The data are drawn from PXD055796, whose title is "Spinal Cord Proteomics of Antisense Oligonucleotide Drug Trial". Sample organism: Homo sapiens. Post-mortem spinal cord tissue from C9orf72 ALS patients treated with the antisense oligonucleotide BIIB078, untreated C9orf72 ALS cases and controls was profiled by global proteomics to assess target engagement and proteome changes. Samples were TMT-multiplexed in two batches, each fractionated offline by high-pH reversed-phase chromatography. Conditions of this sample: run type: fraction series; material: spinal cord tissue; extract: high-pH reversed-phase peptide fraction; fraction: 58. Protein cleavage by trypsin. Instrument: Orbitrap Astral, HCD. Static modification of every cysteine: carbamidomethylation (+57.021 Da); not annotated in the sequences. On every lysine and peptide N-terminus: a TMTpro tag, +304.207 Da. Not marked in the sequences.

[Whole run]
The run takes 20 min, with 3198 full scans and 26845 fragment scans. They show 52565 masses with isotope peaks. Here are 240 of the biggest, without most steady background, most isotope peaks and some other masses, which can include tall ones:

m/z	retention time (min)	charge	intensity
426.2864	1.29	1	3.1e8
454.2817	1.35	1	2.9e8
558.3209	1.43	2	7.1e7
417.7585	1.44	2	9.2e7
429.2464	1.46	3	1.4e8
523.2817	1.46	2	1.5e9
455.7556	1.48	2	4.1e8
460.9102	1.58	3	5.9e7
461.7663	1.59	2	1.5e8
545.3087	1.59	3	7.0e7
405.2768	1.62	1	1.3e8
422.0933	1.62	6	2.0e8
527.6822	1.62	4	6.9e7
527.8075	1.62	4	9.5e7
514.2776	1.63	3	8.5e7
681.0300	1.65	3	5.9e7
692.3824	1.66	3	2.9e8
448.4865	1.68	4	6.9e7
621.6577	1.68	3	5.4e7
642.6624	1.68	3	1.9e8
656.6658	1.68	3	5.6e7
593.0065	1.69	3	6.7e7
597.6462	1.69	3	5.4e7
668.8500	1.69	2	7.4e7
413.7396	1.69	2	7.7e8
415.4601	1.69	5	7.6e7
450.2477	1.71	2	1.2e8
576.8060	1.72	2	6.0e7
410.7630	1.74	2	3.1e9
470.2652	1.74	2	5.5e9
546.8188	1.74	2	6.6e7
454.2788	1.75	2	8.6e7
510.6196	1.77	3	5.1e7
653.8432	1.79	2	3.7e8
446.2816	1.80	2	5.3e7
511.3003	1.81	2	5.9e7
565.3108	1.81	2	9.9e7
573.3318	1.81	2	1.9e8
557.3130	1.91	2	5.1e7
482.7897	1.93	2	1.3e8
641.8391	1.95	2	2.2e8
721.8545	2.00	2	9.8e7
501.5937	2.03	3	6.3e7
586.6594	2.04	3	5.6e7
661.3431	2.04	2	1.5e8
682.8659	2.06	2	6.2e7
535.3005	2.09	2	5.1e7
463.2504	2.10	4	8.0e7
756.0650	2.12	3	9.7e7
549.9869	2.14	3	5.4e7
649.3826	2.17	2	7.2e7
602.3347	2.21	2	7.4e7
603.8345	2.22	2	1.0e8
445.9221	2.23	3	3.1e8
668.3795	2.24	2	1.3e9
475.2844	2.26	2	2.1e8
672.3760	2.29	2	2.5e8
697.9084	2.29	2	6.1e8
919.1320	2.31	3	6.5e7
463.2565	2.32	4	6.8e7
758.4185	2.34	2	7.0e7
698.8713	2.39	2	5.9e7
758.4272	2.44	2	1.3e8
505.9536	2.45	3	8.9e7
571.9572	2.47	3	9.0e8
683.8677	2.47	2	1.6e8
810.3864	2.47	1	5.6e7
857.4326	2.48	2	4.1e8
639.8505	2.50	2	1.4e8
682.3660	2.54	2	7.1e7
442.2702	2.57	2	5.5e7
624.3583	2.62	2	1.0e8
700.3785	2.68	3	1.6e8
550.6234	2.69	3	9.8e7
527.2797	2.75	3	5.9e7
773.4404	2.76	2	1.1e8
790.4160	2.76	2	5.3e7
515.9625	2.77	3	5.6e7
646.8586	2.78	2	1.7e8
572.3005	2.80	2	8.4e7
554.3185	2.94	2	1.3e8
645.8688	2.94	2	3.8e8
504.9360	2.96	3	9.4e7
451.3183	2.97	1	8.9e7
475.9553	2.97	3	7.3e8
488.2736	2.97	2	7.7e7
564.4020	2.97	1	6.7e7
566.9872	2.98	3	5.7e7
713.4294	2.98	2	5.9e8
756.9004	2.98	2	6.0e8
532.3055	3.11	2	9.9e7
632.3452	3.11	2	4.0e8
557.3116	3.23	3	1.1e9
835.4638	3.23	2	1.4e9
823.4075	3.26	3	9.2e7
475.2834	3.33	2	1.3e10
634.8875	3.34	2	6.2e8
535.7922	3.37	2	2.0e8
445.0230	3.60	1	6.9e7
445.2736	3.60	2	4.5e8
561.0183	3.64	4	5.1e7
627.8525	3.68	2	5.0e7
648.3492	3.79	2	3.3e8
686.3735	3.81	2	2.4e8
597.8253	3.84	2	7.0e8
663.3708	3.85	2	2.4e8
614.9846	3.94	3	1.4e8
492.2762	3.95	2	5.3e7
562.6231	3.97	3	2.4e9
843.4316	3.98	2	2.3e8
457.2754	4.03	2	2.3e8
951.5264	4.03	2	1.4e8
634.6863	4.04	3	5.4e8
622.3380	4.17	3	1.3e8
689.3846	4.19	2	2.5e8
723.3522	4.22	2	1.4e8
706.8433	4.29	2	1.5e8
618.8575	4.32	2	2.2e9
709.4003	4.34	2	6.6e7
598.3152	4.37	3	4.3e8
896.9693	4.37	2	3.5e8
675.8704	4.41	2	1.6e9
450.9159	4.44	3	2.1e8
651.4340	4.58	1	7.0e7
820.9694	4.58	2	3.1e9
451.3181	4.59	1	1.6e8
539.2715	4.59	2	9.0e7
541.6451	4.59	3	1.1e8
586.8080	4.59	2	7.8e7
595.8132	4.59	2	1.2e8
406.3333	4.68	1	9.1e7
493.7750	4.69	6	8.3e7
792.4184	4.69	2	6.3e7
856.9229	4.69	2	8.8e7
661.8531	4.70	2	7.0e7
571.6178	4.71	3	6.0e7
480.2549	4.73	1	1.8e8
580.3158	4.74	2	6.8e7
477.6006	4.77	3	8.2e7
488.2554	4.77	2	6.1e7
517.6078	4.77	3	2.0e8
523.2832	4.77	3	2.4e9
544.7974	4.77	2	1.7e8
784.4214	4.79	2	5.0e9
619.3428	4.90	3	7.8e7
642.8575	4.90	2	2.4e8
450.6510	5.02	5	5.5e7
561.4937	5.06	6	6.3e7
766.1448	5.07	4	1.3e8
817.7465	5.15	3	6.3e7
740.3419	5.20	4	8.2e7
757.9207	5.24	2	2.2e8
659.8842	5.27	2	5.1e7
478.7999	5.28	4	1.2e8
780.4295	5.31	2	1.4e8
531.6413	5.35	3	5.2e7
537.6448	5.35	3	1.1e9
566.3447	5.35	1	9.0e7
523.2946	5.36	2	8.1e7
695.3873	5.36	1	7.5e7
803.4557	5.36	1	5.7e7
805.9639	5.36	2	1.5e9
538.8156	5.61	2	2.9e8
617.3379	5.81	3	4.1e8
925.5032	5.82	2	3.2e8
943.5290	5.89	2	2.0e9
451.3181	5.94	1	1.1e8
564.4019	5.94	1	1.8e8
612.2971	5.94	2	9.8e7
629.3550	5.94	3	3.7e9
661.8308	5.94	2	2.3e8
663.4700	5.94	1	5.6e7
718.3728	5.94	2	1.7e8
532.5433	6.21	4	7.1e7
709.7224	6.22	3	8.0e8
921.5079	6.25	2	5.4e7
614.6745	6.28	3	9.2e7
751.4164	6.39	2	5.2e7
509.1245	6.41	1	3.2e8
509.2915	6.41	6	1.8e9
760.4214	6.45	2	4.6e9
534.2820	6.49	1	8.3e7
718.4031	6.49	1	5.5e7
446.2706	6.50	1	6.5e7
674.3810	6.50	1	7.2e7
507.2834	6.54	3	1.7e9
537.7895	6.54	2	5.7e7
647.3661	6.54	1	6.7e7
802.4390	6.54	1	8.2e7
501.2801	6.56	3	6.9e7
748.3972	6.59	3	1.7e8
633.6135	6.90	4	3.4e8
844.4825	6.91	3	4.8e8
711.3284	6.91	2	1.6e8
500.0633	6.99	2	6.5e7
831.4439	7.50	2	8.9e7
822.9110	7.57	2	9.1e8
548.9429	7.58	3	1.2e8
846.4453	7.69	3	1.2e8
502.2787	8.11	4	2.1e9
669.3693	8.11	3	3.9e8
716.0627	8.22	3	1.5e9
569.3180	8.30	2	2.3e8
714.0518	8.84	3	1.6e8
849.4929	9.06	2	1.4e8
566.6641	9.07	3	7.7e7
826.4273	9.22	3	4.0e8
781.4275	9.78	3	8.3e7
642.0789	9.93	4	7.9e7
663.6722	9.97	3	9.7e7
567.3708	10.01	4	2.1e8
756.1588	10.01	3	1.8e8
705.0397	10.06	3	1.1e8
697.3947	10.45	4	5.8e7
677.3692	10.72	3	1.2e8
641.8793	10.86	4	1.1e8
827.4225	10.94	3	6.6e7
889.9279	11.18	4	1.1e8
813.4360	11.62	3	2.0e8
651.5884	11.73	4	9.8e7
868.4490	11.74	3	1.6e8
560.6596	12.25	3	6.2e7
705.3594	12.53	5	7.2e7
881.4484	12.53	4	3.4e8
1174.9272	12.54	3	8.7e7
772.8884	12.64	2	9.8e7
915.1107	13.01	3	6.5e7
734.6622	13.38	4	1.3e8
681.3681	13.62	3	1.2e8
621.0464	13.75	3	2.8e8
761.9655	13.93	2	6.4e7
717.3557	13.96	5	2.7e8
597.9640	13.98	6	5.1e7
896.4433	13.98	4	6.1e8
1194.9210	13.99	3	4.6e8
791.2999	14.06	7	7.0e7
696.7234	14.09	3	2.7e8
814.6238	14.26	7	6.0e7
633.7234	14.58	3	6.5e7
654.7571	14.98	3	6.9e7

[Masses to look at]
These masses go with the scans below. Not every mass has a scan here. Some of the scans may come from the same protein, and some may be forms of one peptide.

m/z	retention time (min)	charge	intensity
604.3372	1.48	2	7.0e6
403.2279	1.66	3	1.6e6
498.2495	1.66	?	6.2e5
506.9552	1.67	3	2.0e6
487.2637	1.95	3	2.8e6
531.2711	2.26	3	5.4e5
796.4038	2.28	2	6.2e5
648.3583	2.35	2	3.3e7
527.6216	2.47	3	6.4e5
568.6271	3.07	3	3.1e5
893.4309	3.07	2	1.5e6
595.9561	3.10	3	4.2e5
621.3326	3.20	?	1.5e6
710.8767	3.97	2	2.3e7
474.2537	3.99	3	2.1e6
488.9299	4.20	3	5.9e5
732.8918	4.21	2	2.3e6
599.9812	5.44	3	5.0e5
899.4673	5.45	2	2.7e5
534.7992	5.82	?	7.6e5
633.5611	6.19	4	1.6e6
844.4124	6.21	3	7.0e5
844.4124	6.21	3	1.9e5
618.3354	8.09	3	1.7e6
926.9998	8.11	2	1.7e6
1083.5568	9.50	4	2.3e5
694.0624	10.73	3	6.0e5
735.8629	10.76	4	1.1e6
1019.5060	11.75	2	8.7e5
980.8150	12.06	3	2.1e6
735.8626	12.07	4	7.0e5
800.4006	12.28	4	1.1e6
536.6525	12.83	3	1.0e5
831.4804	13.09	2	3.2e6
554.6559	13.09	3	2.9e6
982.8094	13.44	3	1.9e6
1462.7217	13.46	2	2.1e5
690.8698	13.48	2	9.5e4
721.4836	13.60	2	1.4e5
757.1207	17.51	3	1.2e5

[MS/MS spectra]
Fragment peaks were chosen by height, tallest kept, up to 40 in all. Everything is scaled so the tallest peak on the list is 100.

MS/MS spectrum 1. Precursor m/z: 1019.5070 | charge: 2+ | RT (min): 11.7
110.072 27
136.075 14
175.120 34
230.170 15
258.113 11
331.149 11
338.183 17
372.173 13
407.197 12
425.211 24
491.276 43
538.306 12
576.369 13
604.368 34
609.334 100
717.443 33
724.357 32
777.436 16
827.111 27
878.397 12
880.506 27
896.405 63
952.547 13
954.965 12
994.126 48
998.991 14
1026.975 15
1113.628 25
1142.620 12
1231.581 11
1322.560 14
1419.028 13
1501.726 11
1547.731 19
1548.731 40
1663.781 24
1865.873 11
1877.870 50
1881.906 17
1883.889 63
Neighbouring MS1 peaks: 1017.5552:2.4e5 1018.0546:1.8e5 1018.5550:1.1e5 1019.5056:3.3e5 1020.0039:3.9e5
Assignments:
609.334	y5
896.405	y8
491.276	b2
604.368	b3
175.120	y1
717.443	b4
724.357	y6
880.506	b5
425.211	y3
1547.731	y13
338.183	y2
136.075	imm(Y)
576.369	a3
878.397	y8-18
538.306	y4
407.197	y3-18
What it could be: {"ADILYFDGDDAISYR": "99%"}
Source protein: Contactin-associated protein 1 (CNTNAP1, P78357)

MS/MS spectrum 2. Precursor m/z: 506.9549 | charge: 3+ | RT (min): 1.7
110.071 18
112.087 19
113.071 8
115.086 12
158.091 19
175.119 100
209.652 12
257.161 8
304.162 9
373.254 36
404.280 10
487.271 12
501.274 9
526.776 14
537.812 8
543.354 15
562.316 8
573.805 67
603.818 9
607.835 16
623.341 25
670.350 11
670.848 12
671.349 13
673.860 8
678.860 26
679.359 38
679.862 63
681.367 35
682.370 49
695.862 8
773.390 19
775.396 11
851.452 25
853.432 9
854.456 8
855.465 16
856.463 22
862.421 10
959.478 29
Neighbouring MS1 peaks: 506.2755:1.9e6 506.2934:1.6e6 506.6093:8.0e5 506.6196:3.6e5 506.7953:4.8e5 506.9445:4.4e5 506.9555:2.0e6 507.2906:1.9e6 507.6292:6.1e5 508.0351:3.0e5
Assignments:
175.119	y1
573.805	b8(2+)
373.254	y3
959.478	y9
623.341	b9(2+)
158.091	y1-17
112.087	imm(R-17)
543.354	b2-17
775.396	y7
862.421	y8
404.280	b1
501.274	p-17(3+)
257.161	y2-17
What it could be: {"VRPSGTEDVVR": "99%"}
Source protein: Phosphoacetylglucosamine mutase (PGM3, O95394)

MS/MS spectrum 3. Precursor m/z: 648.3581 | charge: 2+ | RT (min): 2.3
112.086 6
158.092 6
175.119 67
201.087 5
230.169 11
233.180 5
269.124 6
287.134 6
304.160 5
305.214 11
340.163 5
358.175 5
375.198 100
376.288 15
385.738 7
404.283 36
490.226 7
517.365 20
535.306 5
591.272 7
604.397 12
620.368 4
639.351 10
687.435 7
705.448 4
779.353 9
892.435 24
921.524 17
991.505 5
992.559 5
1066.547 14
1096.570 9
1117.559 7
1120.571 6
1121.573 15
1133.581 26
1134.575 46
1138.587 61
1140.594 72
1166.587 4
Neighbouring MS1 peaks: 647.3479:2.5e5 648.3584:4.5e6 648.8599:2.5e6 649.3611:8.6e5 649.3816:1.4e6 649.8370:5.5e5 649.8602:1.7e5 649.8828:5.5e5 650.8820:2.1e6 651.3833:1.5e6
Assignments:
375.198	y3
175.119	y1
404.283	b1
892.435	y8
517.365	b2
921.524	b6
376.288	a1
604.397	b3
305.214	tag ion
639.351	p-18(2+)
779.353	y7
591.272	y5
490.226	y4
687.435	b4-18
112.086	imm(R-17)
287.134	y2-17
158.092	y1-17
358.175	y3-17
304.160	y2
201.087	int. AE
992.559	b7
705.448	b4
What it could be: {"VISTTDAER": "99%"}
Source protein: Phosphoacetylglucosamine mutase (PGM3, O95394)

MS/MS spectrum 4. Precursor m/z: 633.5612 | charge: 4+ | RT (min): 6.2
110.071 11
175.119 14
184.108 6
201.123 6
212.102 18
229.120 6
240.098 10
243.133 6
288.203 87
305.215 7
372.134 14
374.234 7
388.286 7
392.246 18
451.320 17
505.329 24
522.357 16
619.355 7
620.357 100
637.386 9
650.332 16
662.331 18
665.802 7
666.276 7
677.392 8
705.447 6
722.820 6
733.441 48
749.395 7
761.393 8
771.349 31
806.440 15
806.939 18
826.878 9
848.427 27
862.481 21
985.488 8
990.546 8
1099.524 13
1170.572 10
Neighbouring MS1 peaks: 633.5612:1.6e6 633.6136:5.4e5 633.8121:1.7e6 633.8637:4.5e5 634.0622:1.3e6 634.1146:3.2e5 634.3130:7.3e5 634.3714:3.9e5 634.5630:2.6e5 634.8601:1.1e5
Assignments:
620.357	b3
288.203	y2
733.441	b4
771.349	y14(2+)
848.427	y7
505.329	b2
862.481	b5
212.102	int. PN
392.246	b1
662.331	y5
372.134	int. PNC
175.119	y1
1099.524	y10
110.071	imm(H)
1170.572	y11
990.546	b6
985.488	y8
761.393	y6
305.215	tag ion
665.802	y12(2+)
705.447	a4
184.108	int. PN-28
243.133	int. LE
229.120	int. ID
201.123	int. ID-28
722.820	y13(2+)
What it could be: {"SIDLEQPNCAGGHSVCVDLR": "99%"}
Source protein: Integrin alpha-7 (ITGA7, Q13683)

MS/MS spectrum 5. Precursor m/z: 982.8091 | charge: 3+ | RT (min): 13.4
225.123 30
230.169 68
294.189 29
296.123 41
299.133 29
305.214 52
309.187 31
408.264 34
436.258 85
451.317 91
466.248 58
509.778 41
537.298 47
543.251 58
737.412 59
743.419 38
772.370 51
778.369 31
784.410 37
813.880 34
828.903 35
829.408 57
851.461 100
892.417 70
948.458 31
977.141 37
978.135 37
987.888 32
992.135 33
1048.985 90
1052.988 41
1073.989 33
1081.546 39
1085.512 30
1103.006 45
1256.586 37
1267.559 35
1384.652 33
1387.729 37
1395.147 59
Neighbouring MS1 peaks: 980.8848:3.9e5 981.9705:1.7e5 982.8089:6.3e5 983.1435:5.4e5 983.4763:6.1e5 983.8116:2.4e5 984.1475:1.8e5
Assignments:
851.461	b5
451.317	y1
436.258	b1
737.412	b4
305.214	tag ion
537.298	b2
743.419	y3
977.141	p-17(3+)
299.133	int. SNP
What it could be: {"MTLSNPSELDELMSEEAYEK plus a sodium ion in place of a proton (+21.982 Da), site not determined": "40%"}
Source protein: Glycine cleavage system H protein, mitochondrial (GCSH, P23434), if the peptide is right

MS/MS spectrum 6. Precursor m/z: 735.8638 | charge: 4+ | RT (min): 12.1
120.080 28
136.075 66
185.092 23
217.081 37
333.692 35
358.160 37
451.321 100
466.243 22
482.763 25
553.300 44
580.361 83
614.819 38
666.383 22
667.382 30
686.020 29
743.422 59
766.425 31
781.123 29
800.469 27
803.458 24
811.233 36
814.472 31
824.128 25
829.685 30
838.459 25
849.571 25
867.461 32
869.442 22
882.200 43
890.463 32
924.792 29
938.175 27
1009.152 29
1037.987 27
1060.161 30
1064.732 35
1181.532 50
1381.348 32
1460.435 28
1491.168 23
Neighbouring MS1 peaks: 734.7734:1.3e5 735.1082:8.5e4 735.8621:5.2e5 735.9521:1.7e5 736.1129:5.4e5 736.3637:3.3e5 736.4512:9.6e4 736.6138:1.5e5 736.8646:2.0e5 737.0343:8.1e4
Assignments:
451.321	y1
580.361	y2
136.075	imm(Y)
743.422	y3
553.300	b2
358.160	int. ELD
867.461	b5
814.472	y4
803.458	b5-64
666.383	b3
What it could be: {"M(ox)TLSNPSELDELMSEEAYEK": "90%"}
Source protein: Glycine cleavage system H protein, mitochondrial (GCSH, P23434)

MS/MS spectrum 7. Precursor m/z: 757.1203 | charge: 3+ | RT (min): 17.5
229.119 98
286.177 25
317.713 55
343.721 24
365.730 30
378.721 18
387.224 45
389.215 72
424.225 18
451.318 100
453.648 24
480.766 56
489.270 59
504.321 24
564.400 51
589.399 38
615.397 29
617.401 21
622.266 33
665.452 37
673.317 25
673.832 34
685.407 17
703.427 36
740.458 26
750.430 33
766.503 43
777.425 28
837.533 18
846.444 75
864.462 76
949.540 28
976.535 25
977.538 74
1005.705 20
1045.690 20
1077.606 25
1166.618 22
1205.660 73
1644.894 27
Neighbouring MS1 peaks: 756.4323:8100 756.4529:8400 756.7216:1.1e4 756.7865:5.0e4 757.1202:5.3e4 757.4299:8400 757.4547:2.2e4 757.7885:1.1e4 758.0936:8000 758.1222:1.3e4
Assignments:
451.318	y1
229.119	int. VE
864.462	b5
846.444	b5-18
977.538	b6
1205.660	b8
564.400	y2
387.224	int. LATT
766.503	y4
589.399	a3
665.452	y3
949.540	a6
777.425	b4
286.177	int. LAT
617.401	b3
1045.690	y7-18
837.533	y5
What it could be: {"AQICSLVELLATTLK with an M+1 precursor": "99%"}
Source protein: Conserved oligomeric Golgi complex subunit 1 (COG1, Q8WTW3)

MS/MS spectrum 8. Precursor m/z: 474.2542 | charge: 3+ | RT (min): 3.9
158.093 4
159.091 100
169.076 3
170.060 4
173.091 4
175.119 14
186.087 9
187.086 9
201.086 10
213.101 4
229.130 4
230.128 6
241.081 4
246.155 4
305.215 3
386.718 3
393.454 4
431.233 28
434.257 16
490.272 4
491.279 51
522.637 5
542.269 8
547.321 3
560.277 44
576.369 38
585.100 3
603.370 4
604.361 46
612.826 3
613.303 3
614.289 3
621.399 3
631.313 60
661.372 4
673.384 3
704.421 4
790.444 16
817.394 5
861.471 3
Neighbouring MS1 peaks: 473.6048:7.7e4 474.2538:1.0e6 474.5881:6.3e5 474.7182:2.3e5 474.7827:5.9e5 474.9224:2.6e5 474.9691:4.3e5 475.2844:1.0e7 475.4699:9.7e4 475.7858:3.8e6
Assignments:
159.091	imm(W)
631.313	y6
491.279	b2
604.361	b3
560.277	y5
576.369	a3
431.233	y4
434.257	b1
790.444	b4
175.119	y1
201.086	int. AE
186.087	int. GQ
542.269	y5-18
817.394	y7
246.155	y2
158.093	y1-17
229.130	y2-17
173.091	int. AE-28
613.303	y6-18
614.289	y6-17
305.215	tag ion
861.471	b5
What it could be: {"EGLWAEGQAR": "99%"}
Source protein: Synemin (SYNM, O15061)

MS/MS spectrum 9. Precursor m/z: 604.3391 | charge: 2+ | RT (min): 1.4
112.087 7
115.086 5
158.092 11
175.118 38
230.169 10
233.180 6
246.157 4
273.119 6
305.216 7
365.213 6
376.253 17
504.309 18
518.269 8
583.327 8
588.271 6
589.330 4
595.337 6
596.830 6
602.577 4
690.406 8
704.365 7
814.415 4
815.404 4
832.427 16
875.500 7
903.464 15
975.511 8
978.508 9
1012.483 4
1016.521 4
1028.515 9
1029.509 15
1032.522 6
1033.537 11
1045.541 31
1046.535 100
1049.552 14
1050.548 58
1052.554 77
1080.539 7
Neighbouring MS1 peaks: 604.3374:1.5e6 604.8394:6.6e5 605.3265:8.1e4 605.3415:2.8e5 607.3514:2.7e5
Assignments:
175.118	y1
504.309	b2
376.253	b1
832.427	y8
158.092	y1-17
518.269	y5
690.406	b4
704.365	y7
875.500	b6
305.216	tag ion
112.087	imm(R-17)
273.119	int. SGQ
588.271	y6-17
595.337	p-18(2+)
1016.521	b8-17
815.404	y8-17
814.415	y8-18
246.157	y2
What it could be: {"AQVSGQSAR": "99%"}
Source protein: Glycine--tRNA ligase (GARS1, P41250)

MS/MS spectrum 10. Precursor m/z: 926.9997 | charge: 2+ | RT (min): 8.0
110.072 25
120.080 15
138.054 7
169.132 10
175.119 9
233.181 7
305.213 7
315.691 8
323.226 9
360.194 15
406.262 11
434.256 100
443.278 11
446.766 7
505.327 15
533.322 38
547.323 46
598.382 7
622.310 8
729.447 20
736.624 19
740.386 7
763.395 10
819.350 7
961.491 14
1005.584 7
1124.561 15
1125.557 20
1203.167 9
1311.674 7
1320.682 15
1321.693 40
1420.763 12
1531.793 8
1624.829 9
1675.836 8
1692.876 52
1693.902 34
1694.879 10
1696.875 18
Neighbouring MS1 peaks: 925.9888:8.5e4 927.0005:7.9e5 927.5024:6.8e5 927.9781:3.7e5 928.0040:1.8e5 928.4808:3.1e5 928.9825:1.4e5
Assignments:
434.256	b1
547.323	y5
533.322	b2
1125.557	y10 M+1
729.447	b4
505.327	a2
360.194	int. PVY
1124.561	y10
1320.682	y12
961.491	y9
406.262	a1
175.119	y1
305.213	tag ion
1005.584	b6
What it could be: {"EVPVYIGEDSTIAR": "99%"}
Source protein: Synemin (SYNM, O15061)

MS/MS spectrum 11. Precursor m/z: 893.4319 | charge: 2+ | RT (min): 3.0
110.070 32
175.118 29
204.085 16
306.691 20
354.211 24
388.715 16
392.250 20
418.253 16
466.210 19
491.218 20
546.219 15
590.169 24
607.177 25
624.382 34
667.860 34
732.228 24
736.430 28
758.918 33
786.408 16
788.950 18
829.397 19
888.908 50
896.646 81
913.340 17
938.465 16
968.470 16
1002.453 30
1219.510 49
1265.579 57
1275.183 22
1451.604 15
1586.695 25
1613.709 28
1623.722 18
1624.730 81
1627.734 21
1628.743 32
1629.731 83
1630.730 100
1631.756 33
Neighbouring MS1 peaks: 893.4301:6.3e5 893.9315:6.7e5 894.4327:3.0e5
Assignments:
1265.579	y11
1219.510	b8
624.382	y6
1002.453	b6
175.118	y1
354.211	y3-17
392.250	b1
What it could be: {"SEGTYCCGPVPVR": "99%"}
Source protein: Protein-glutamine gamma-glutamyltransferase 2 (TGM2, P21980)

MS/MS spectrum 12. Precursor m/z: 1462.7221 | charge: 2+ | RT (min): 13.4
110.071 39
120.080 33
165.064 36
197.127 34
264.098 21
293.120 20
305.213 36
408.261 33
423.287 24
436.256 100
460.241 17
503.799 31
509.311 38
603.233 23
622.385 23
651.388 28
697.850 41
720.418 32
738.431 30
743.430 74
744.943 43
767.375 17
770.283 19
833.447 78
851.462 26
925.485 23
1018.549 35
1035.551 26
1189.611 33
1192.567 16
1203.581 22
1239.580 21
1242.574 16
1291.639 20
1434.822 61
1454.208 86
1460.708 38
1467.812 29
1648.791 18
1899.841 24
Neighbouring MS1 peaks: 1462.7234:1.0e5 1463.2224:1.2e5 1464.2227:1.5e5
Assignments:
436.256	b1
1454.208	p-17(2+)
833.447	b5-18
743.430	y3
509.311	a2
305.213	tag ion
408.261	a1
851.462	b5
1035.551	b7
622.385	a3
925.485	y5-18
What it could be: {"MTLSNPSELDELMSEEAYEK": "60%"}
Source protein: Glycine cleavage system H protein, mitochondrial (GCSH, P23434), if the peptide is right

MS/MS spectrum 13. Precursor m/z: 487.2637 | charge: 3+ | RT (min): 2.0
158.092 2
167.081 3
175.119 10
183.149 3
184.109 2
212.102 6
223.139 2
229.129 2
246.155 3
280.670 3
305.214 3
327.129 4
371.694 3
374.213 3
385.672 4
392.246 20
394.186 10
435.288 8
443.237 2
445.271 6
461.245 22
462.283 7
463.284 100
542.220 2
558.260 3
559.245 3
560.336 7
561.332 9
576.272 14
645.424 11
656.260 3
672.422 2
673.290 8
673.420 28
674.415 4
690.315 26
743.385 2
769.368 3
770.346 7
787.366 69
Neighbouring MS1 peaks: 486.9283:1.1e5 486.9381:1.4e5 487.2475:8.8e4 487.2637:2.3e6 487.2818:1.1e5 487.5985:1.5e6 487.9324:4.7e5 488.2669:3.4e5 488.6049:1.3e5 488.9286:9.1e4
Assignments:
463.284	b2
787.366	y7
673.420	b4
690.315	y6
461.245	y4
392.246	b1
576.272	y5
645.424	a4
175.119	y1
394.186	y7(2+)
435.288	a2
673.290	y6-17
770.346	y7-17
560.336	b3
445.271	b2-18
212.102	int. PN
385.672	y7-17(2+)
327.129	int. PND
374.213	y3
305.214	tag ion
558.260	y5-18
246.155	y2
559.245	y5-17
229.129	y2-17
542.220	int. PNDSQ
158.092	y1-17
184.109	int. PN-28
443.237	y4-18
What it could be: {"SAPLPNDSQAR": "99%"}
Source protein: Phosphatidylinositol 5-phosphate 4-kinase type-2 alpha (PIP4K2A, P48426)

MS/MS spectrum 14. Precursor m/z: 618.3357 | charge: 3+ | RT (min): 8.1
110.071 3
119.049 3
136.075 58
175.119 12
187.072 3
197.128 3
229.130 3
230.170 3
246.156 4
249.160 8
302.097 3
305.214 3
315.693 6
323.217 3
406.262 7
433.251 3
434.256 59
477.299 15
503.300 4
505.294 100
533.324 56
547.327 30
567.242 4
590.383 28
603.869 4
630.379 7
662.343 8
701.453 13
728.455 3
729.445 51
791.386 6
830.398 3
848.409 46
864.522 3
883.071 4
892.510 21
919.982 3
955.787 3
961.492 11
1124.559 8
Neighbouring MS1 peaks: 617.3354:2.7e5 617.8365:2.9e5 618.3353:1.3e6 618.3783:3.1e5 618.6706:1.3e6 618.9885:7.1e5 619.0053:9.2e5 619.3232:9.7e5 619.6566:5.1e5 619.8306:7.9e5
Same neutral mass as scan 10, at another charge and at about the same time. Shared peaks include that scan's b1, b2, b4, y1, y5, y9 and y10.
Assignments:
434.256	b1
136.075	imm(Y)
533.324	b2
729.445	b4
848.409	y8
547.327	y5
892.510	b5
701.453	a4
175.119	y1
961.492	y9
1124.559	y10
662.343	y6
406.262	a1
630.379	b3
791.386	y7
246.156	y2
302.097	int. GED
187.072	int. GE
229.130	y2-17
305.214	tag ion
197.128	int. VP
830.398	y8-18
What it could be: {"EVPVYIGEDSTIAR": "99%"}
Source protein: Synemin (SYNM, O15061)

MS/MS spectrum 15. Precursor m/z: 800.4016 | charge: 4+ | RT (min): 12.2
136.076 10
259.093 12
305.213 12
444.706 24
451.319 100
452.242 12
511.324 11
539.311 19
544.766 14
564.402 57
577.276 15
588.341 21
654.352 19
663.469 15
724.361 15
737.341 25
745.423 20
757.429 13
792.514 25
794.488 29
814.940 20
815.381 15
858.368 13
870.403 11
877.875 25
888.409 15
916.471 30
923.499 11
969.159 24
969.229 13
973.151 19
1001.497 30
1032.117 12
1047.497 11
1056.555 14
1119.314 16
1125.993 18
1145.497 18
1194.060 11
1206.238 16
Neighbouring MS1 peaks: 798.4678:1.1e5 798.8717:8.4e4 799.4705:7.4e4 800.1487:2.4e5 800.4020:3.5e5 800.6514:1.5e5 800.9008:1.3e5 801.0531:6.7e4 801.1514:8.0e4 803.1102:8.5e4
Assignments:
451.319	y1
564.402	y2
1001.497	b6
792.514	y4
654.352	b3
539.311	b2
663.469	y3
888.409	b5
305.213	tag ion
511.324	a2
870.403	b5-18
What it could be: {"SFDSM(ox)ISTNCTEELENAGVEVLK with an M+1 precursor": "90%"}
Source protein: Glutathione reductase, mitochondrial (GSR, P00390)

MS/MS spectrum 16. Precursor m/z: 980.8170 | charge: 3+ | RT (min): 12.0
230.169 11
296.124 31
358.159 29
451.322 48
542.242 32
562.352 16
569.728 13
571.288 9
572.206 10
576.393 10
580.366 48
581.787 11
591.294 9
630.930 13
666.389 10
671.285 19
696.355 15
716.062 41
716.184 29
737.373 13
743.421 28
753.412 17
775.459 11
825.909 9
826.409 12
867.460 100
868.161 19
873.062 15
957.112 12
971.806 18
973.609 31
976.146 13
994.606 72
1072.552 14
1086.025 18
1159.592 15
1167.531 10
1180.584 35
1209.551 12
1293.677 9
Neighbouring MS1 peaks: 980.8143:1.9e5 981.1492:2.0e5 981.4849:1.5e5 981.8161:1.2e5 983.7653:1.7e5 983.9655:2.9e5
Same neutral mass as scan 6, at another charge and at about the same time. The peaks in common include that scan's b3, b5, y1, y2 and y3.
Assignments:
867.460	b5
580.366	y2
451.322	y1
1180.584	b8
743.421	y3
1086.025	y16-17(2+)
753.412	b4
562.352	y2-18
1159.592	y7
1072.552	y6
666.389	b3
1293.677	b9
571.288	y7-18(2+)
What it could be: {"M(ox)TLSNPSELDELMSEEAYEK": "99%"}
Source protein: Glycine cleavage system H protein, mitochondrial (GCSH, P23434)

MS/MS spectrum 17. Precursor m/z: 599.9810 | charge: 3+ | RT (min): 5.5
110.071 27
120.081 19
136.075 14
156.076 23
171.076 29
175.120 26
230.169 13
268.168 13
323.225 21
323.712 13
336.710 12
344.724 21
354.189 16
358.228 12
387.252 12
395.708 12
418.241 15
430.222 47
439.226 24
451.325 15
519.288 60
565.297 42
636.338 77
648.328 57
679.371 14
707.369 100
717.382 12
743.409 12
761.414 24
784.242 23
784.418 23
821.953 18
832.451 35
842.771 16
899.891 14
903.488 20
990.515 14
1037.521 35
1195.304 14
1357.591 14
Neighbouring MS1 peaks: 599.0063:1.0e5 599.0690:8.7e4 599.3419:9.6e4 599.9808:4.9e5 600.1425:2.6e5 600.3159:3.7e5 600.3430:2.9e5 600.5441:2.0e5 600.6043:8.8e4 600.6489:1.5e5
Assignments:
707.369	b4
636.338	b3
519.288	y5
648.328	y6
565.297	b2
1037.521	b8
832.451	y8
175.120	y1
761.414	y7
903.488	y9
418.241	y4
990.515	y10
679.371	a4
743.409	y7-18
What it could be: {"EMAATSAAIETATAR": "99%"}
Source protein: Huntingtin-interacting protein 1 (HIP1, O00291)

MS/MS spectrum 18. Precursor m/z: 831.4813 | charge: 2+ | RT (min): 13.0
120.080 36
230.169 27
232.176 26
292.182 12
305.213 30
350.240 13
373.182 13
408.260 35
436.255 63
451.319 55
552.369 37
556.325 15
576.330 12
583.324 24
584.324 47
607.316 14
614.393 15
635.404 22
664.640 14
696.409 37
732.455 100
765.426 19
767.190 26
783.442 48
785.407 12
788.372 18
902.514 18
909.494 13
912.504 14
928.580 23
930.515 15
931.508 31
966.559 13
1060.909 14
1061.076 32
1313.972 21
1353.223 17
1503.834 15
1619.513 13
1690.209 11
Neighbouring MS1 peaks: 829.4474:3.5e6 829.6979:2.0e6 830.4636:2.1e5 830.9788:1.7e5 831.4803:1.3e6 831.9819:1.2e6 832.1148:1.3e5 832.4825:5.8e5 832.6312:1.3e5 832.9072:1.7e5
Assignments:
732.455	y4
436.255	b1
451.319	y1
783.442	b4
696.409	b3
552.369	y2
120.080	imm(F)
408.260	a1
305.213	tag ion
583.324	b2
635.404	y3
765.426	b4-18
902.514	a5
930.515	b5
912.504	b5-18
966.559	y6
What it could be: {"MFLSFPT(-h2o)TK": "90%"}
Source protein: Hemoglobin subunit alpha (HBA1, P69905) (or a close relative)

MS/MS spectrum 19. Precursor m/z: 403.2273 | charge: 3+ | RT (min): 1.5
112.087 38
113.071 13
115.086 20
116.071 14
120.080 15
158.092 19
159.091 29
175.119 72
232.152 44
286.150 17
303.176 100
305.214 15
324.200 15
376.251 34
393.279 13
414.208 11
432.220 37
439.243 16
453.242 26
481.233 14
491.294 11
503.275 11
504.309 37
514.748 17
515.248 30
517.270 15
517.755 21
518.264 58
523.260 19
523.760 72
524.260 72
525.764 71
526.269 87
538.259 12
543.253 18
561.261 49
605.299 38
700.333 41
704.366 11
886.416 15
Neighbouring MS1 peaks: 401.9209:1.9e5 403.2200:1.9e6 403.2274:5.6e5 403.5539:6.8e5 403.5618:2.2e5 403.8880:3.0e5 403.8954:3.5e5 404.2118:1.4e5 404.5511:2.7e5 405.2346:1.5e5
The same neutral mass as scan 9, in a different charge state and at about the same time. The peaks in common include scan 9's b1, b2, y1, y5 and y7.
Assignments:
175.119	y1
518.264	y5
112.087	imm(R-17)
605.299	y6
504.309	b2
376.251	b1
158.092	y1-17
305.214	tag ion
704.366	y7
What it could be: {"AQVSGQSAR": "99%"}
Source protein: Glycine--tRNA ligase (GARS1, P41250)

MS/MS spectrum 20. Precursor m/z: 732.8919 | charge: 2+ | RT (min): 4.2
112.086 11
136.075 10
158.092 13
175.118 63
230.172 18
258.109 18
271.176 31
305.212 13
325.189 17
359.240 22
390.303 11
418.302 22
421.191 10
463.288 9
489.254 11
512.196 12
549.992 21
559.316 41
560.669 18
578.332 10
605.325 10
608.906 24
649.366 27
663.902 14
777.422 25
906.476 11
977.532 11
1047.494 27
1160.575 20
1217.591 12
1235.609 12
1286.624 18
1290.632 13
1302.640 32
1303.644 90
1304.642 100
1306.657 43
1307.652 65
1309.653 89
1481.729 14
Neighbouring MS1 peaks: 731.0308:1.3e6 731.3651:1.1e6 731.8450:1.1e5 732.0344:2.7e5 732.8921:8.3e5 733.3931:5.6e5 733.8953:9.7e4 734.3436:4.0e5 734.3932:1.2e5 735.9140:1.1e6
Assignments:
175.118	y1
559.316	y5
271.176	y2-17
649.366	b3
1047.494	y9
777.422	b4
418.302	b1
359.240	y3
1160.575	b8-17
305.212	tag ion
158.092	y1-17
390.303	a1
906.476	b5
112.086	imm(R-17)
578.332	b2
What it could be: {"LCAQEAEALR": "99%"}
Source protein: Synemin (SYNM, O15061)

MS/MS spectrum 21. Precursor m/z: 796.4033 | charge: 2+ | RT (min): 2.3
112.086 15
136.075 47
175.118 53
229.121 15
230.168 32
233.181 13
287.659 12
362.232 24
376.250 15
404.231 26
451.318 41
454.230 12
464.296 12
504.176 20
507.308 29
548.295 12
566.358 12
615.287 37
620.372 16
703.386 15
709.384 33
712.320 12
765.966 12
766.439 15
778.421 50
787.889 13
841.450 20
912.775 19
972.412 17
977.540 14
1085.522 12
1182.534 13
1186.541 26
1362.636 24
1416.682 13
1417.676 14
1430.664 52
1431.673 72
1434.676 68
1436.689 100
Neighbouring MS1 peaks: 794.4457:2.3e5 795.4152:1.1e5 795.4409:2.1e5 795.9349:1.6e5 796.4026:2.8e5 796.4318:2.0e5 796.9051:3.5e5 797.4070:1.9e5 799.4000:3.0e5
Assignments:
175.118	y1
136.075	imm(Y)
615.287	y4
507.308	b2
1186.541	y9
972.412	y7
112.086	imm(R-17)
1417.676	b9
787.889	p-17(2+)
What it could be: {"TTINNEYNYR": "99%"}
Source protein: Insulin-like growth factor 1 receptor (IGF1R, P08069)

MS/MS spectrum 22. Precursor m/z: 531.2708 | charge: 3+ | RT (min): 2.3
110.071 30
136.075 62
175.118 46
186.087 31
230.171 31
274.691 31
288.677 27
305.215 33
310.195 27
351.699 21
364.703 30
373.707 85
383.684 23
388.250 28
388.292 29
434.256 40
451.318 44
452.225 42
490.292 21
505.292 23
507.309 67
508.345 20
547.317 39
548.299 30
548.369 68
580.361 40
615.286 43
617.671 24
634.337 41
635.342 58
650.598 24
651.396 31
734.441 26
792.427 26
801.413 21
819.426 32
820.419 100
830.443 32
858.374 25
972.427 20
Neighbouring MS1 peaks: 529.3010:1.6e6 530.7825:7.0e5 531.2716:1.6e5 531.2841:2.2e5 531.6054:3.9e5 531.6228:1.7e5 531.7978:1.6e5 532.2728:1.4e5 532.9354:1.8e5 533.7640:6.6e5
Same neutral mass as scan 21, in a different charge state and at about the same time. Recurring here: scan 21's b2, y1, y4 and y7.
Assignments:
507.309	b2
136.075	imm(Y)
175.118	y1
615.286	y4
452.225	y3
305.215	tag ion
734.441	b4
858.374	y6
972.427	y7
What it could be: {"TTINNEYNYR": "99%"}
Source protein: Insulin-like growth factor 1 receptor (IGF1R, P08069)

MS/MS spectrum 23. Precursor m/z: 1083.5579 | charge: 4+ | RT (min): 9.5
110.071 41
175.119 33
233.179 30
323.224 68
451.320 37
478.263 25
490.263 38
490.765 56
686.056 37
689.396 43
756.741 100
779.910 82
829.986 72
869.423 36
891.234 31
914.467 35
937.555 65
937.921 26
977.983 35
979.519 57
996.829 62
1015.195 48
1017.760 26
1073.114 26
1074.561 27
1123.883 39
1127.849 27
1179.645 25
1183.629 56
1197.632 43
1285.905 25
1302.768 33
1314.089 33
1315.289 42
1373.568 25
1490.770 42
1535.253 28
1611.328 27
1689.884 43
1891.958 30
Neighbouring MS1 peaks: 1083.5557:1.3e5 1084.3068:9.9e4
Assignments:
829.986	b10(2+)
979.519	y6
490.765	y6(2+) M+1
689.396	b7(2+)
490.263	y6(2+)
451.320	y1
1179.645	y8
What it could be: {"KGEEVEPAPIVDSGTVSDQDSCLQSLPDCGVK with an M+2 precursor": "60%"}
Source protein: A-kinase anchor protein 13 (AKAP13, Q12802), if the peptide is right

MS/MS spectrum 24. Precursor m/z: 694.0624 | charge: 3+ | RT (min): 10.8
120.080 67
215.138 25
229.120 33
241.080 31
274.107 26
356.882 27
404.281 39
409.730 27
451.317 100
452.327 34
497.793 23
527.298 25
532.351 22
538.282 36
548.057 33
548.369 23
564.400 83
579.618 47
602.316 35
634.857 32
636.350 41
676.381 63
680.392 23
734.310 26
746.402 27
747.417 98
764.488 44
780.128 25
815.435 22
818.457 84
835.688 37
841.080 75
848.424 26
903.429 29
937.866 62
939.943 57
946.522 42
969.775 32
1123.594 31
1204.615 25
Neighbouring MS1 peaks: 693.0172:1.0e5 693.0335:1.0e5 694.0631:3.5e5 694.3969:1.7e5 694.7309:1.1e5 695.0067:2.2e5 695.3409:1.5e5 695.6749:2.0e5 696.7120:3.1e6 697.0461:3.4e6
Assignments:
451.317	y1
747.417	b4
818.457	b5
564.400	y2
676.381	b3
764.488	y4
946.522	b6
What it could be: {"ELEAAQEQLAELK": "99%"}
Source protein: GRIP and coiled-coil domain-containing protein 1 (GCC1, Q96CN9)

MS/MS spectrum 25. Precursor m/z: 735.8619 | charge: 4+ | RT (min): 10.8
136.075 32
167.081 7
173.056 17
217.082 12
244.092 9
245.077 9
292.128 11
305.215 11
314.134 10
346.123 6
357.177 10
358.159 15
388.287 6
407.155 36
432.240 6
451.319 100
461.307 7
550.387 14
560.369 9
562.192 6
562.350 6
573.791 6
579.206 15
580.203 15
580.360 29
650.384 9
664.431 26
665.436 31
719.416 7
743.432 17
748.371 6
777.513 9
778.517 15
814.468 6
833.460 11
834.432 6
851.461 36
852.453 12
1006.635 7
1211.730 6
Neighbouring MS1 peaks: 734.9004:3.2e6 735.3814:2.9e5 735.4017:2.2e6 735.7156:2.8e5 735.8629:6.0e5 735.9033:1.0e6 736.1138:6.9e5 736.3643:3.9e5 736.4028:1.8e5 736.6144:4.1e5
Same precursor as scan 6. A modification may sit on another residue here, which would move the fragments between the two sites. Recurring here: scan 6's y1, y2, y3 and y4.
Assignments:
451.319	y1
851.461	b5
136.075	imm(Y)
580.360	y2
743.432	y3
358.159	int. ELD
217.082	int. SE
833.460	b5-18
305.215	tag ion
314.134	int. PSE
650.384	b3
245.077	int. DE
719.416	b4-18
346.123	int. SEE
814.468	y4
562.350	y2-18
834.432	b5-17
What it could be: {"MTLSNPSELDELM(ox)SEEAYEK": "90%"}
Source protein: Glycine cleavage system H protein, mitochondrial (GCSH, P23434)

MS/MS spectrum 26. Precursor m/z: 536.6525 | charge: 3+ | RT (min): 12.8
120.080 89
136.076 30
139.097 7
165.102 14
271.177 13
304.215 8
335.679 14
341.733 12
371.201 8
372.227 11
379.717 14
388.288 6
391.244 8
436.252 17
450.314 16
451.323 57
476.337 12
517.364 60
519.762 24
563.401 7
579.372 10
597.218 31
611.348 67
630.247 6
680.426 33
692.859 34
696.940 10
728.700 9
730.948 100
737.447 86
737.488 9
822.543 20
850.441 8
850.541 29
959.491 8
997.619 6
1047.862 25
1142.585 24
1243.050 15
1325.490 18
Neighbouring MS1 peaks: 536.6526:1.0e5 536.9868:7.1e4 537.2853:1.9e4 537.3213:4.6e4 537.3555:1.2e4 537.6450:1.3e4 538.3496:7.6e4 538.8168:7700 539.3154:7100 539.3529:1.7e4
Assignments:
120.080	imm(F)
737.447	b4
611.348	y2
517.364	b2
451.323	y1
680.426	b3
136.076	imm(Y)
850.541	b5
822.543	a5
436.252	y4(2+)
379.717	y3(2+)
371.201	y3-17(2+)
997.619	b6
What it could be: {"VLYGLFCK": "99%"}
Source protein: Gamma-parvin (PARVG, Q9HBI0)

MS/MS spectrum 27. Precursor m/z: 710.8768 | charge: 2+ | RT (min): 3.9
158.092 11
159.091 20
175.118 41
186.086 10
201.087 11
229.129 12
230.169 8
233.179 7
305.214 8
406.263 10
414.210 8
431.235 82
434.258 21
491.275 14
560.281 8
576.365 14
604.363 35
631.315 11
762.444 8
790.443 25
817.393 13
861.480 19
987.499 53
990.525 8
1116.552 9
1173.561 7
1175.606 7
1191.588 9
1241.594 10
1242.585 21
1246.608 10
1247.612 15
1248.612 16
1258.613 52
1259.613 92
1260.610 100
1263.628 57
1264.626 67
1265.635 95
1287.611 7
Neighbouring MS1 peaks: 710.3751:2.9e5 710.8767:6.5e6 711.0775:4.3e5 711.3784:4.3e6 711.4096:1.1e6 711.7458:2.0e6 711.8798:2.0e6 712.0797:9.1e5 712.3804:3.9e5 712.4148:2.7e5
The same neutral mass as scan 8, in a different charge state and at about the same time. Recurring here: scan 8's b3, b4, b5, y1, y4, y5, y6 and y7.
Assignments:
431.235	y4
987.499	y9
175.118	y1
604.363	b3
790.443	b4
434.258	b1
159.091	imm(W)
861.480	b5
576.365	a3
491.275	b2
817.393	y7
229.129	y2-17
158.092	y1-17
631.315	y6
406.263	a1
762.444	a4
560.281	y5
990.525	b6
414.210	y4-17
305.214	tag ion
1175.606	b8
What it could be: {"EGLWAEGQAR": "99%"}
Source protein: Synemin (SYNM, O15061)

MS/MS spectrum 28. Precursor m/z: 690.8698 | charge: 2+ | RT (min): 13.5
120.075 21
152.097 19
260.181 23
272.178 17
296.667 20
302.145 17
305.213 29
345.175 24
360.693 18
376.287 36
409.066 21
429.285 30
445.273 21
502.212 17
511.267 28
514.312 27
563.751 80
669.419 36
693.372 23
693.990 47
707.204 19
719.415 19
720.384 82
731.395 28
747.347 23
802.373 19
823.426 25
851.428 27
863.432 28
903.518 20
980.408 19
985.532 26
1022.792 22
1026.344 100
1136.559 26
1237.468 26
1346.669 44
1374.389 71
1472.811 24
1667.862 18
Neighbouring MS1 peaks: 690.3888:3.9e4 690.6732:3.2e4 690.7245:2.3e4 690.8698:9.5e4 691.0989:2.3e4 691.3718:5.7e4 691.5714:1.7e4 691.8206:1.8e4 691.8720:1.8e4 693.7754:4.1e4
Assignments:
720.384	b4
305.213	tag ion
851.428	b5
1136.559	b8
823.426	a5
445.273	b2-18
What it could be: {"SAEQMIGDII": "65%"}
Source protein: Synemin (SYNM, O15061), if the peptide is right

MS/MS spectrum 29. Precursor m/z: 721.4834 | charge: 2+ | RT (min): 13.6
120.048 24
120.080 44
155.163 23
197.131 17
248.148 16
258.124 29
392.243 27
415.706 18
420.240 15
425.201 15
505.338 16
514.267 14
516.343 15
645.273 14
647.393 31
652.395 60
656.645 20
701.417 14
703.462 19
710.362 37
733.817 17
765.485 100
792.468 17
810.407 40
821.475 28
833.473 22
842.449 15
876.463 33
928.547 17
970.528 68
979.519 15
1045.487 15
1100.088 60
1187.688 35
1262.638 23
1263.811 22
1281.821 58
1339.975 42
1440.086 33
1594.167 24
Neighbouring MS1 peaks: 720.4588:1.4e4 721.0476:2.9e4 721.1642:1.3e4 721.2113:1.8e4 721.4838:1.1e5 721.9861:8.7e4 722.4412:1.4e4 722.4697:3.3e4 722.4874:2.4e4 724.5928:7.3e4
Assignments:
765.485	b4
652.395	b3
120.080	imm(F)
392.243	b1
505.338	b2
What it could be: {"SLFLIIK": "40%", "SLFILLK": "40%"}
The I/L forms fit the peaks equally well.
Source protein: Otogelin-like protein (OTOGL, Q3ZCN5) (or a close relative), if the peptide is right

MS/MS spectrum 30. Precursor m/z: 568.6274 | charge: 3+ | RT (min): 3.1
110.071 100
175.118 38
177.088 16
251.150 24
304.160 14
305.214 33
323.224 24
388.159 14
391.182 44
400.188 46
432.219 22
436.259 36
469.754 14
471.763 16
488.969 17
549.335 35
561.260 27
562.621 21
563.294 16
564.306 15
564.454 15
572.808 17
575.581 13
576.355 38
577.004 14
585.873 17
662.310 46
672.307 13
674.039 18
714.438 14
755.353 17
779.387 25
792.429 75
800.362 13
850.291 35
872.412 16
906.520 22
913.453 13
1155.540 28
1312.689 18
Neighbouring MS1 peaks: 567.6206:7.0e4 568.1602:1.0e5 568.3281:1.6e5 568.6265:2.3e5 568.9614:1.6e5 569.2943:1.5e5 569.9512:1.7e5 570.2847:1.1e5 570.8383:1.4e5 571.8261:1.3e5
Assignments:
110.071	imm(H)
792.429	b4
400.188	y6(2+)
662.310	y5
391.182	y6-18(2+)
175.118	y1
436.259	b1
549.335	b2
305.214	tag ion
1155.540	y9
561.260	y4
251.150	int. LH
432.219	y3
562.621	p-18(3+)
304.160	y2
What it could be: {"MLQDLHTEQER": "99%"}
Source protein: Protein Shroom1 (SHROOM1, Q2M3G4)

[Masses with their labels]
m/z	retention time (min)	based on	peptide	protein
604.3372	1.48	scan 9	AQVSGQSAR	GARS1
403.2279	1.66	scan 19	AQVSGQSAR	GARS1
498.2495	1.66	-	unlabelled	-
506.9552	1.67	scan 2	VRPSGTEDVVR	PGM3
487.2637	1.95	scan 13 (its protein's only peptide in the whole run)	SAPLPNDSQAR	PIP4K2A (rests on one peptide)
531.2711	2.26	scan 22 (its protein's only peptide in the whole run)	TTINNEYNYR	IGF1R (rests on one peptide)
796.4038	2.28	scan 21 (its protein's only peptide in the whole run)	TTINNEYNYR	IGF1R (rests on one peptide)
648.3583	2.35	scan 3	VISTTDAER	PGM3
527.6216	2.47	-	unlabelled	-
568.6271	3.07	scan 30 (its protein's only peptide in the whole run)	MLQDLHTEQER	SHROOM1 (rests on one peptide)
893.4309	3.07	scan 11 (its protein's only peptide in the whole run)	SEGTYCCGPVPVR	TGM2 (rests on one peptide)
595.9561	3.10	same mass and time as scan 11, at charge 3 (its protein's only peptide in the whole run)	SEGTYCCGPVPVR	TGM2 (rests on one peptide)
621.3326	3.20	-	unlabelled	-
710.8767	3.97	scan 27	EGLWAEGQAR	SYNM
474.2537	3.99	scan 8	EGLWAEGQAR	SYNM
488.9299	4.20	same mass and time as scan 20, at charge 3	LCAQEAEALR	SYNM
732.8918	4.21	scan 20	LCAQEAEALR	SYNM
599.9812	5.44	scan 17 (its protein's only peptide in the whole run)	EMAATSAAIETATAR	HIP1 (rests on one peptide)
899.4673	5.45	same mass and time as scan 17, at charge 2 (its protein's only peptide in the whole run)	EMAATSAAIETATAR	HIP1 (rests on one peptide)
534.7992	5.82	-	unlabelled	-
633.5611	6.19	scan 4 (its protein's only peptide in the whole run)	SIDLEQPNCAGGHSVCVDLR	ITGA7 (rests on one peptide)
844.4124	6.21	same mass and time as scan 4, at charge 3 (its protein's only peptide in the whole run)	SIDLEQPNCAGGHSVCVDLR	ITGA7 (rests on one peptide)
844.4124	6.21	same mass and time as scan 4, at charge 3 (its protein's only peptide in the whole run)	SIDLEQPNCAGGHSVCVDLR	ITGA7 (rests on one peptide)
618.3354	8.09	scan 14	EVPVYIGEDSTIAR	SYNM
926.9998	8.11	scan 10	EVPVYIGEDSTIAR	SYNM
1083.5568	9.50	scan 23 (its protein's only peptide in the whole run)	KGEEVEPAPIVDSGTVSDQDSCLQSLPDCGVK with an M+2 precursor (uncertain)	AKAP13, if the peptide is right (rests on one peptide)
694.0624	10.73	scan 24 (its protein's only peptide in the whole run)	ELEAAQEQLAELK	GCC1 (rests on one peptide)
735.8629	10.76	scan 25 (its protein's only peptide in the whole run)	MTLSNPSELDELM(ox)SEEAYEK	GCSH (rests on one peptide)
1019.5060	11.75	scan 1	ADILYFDGDDAISYR	CNTNAP1
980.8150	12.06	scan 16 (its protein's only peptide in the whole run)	M(ox)TLSNPSELDELMSEEAYEK	GCSH (rests on one peptide)
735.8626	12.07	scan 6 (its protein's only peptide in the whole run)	M(ox)TLSNPSELDELMSEEAYEK	GCSH (rests on one peptide)
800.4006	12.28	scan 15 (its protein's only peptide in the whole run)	SFDSM(ox)ISTNCTEELENAGVEVLK with an M+1 precursor	GSR (rests on one peptide)
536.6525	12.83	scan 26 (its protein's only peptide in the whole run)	VLYGLFCK	PARVG (rests on one peptide)
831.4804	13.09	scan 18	MFLSFPT(-h2o)TK	HBA1 (or a close relative)
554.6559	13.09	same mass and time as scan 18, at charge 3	MFLSFPT(-h2o)TK	HBA1 (or a close relative)
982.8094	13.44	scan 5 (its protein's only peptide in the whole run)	MTLSNPSELDELMSEEAYEK with a sodium ion in place of a proton (+21.982 Da) (unlocalised) (only a guess)	GCSH, if the peptide is right (rests on one peptide)
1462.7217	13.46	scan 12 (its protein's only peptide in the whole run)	MTLSNPSELDELMSEEAYEK (uncertain)	GCSH, if the peptide is right (rests on one peptide)
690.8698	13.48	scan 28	SAEQMIGDII (uncertain)	SYNM, if the peptide is right
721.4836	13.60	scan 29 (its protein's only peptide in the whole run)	SLFLIIK (only a guess)	OTOGL (or a close relative), if the peptide is right (rests on one peptide)
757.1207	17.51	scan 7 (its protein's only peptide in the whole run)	AQICSLVELLATTLK with an M+1 precursor	COG1 (rests on one peptide)

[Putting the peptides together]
- Scans 2 and 3: 2 peptides of Phosphoacetylglucosamine mutase (PGM3, O95394). These scans cover residues 461-469 and 495-505 of its 542 residues.
- Scans 8, 10, 14, 20 and 27: 3 peptides of Synemin (SYNM, O15061). These scans cover residues 50-59, 229-238 and 456-469 of its 1565 residues. Scan 28 may belong here too.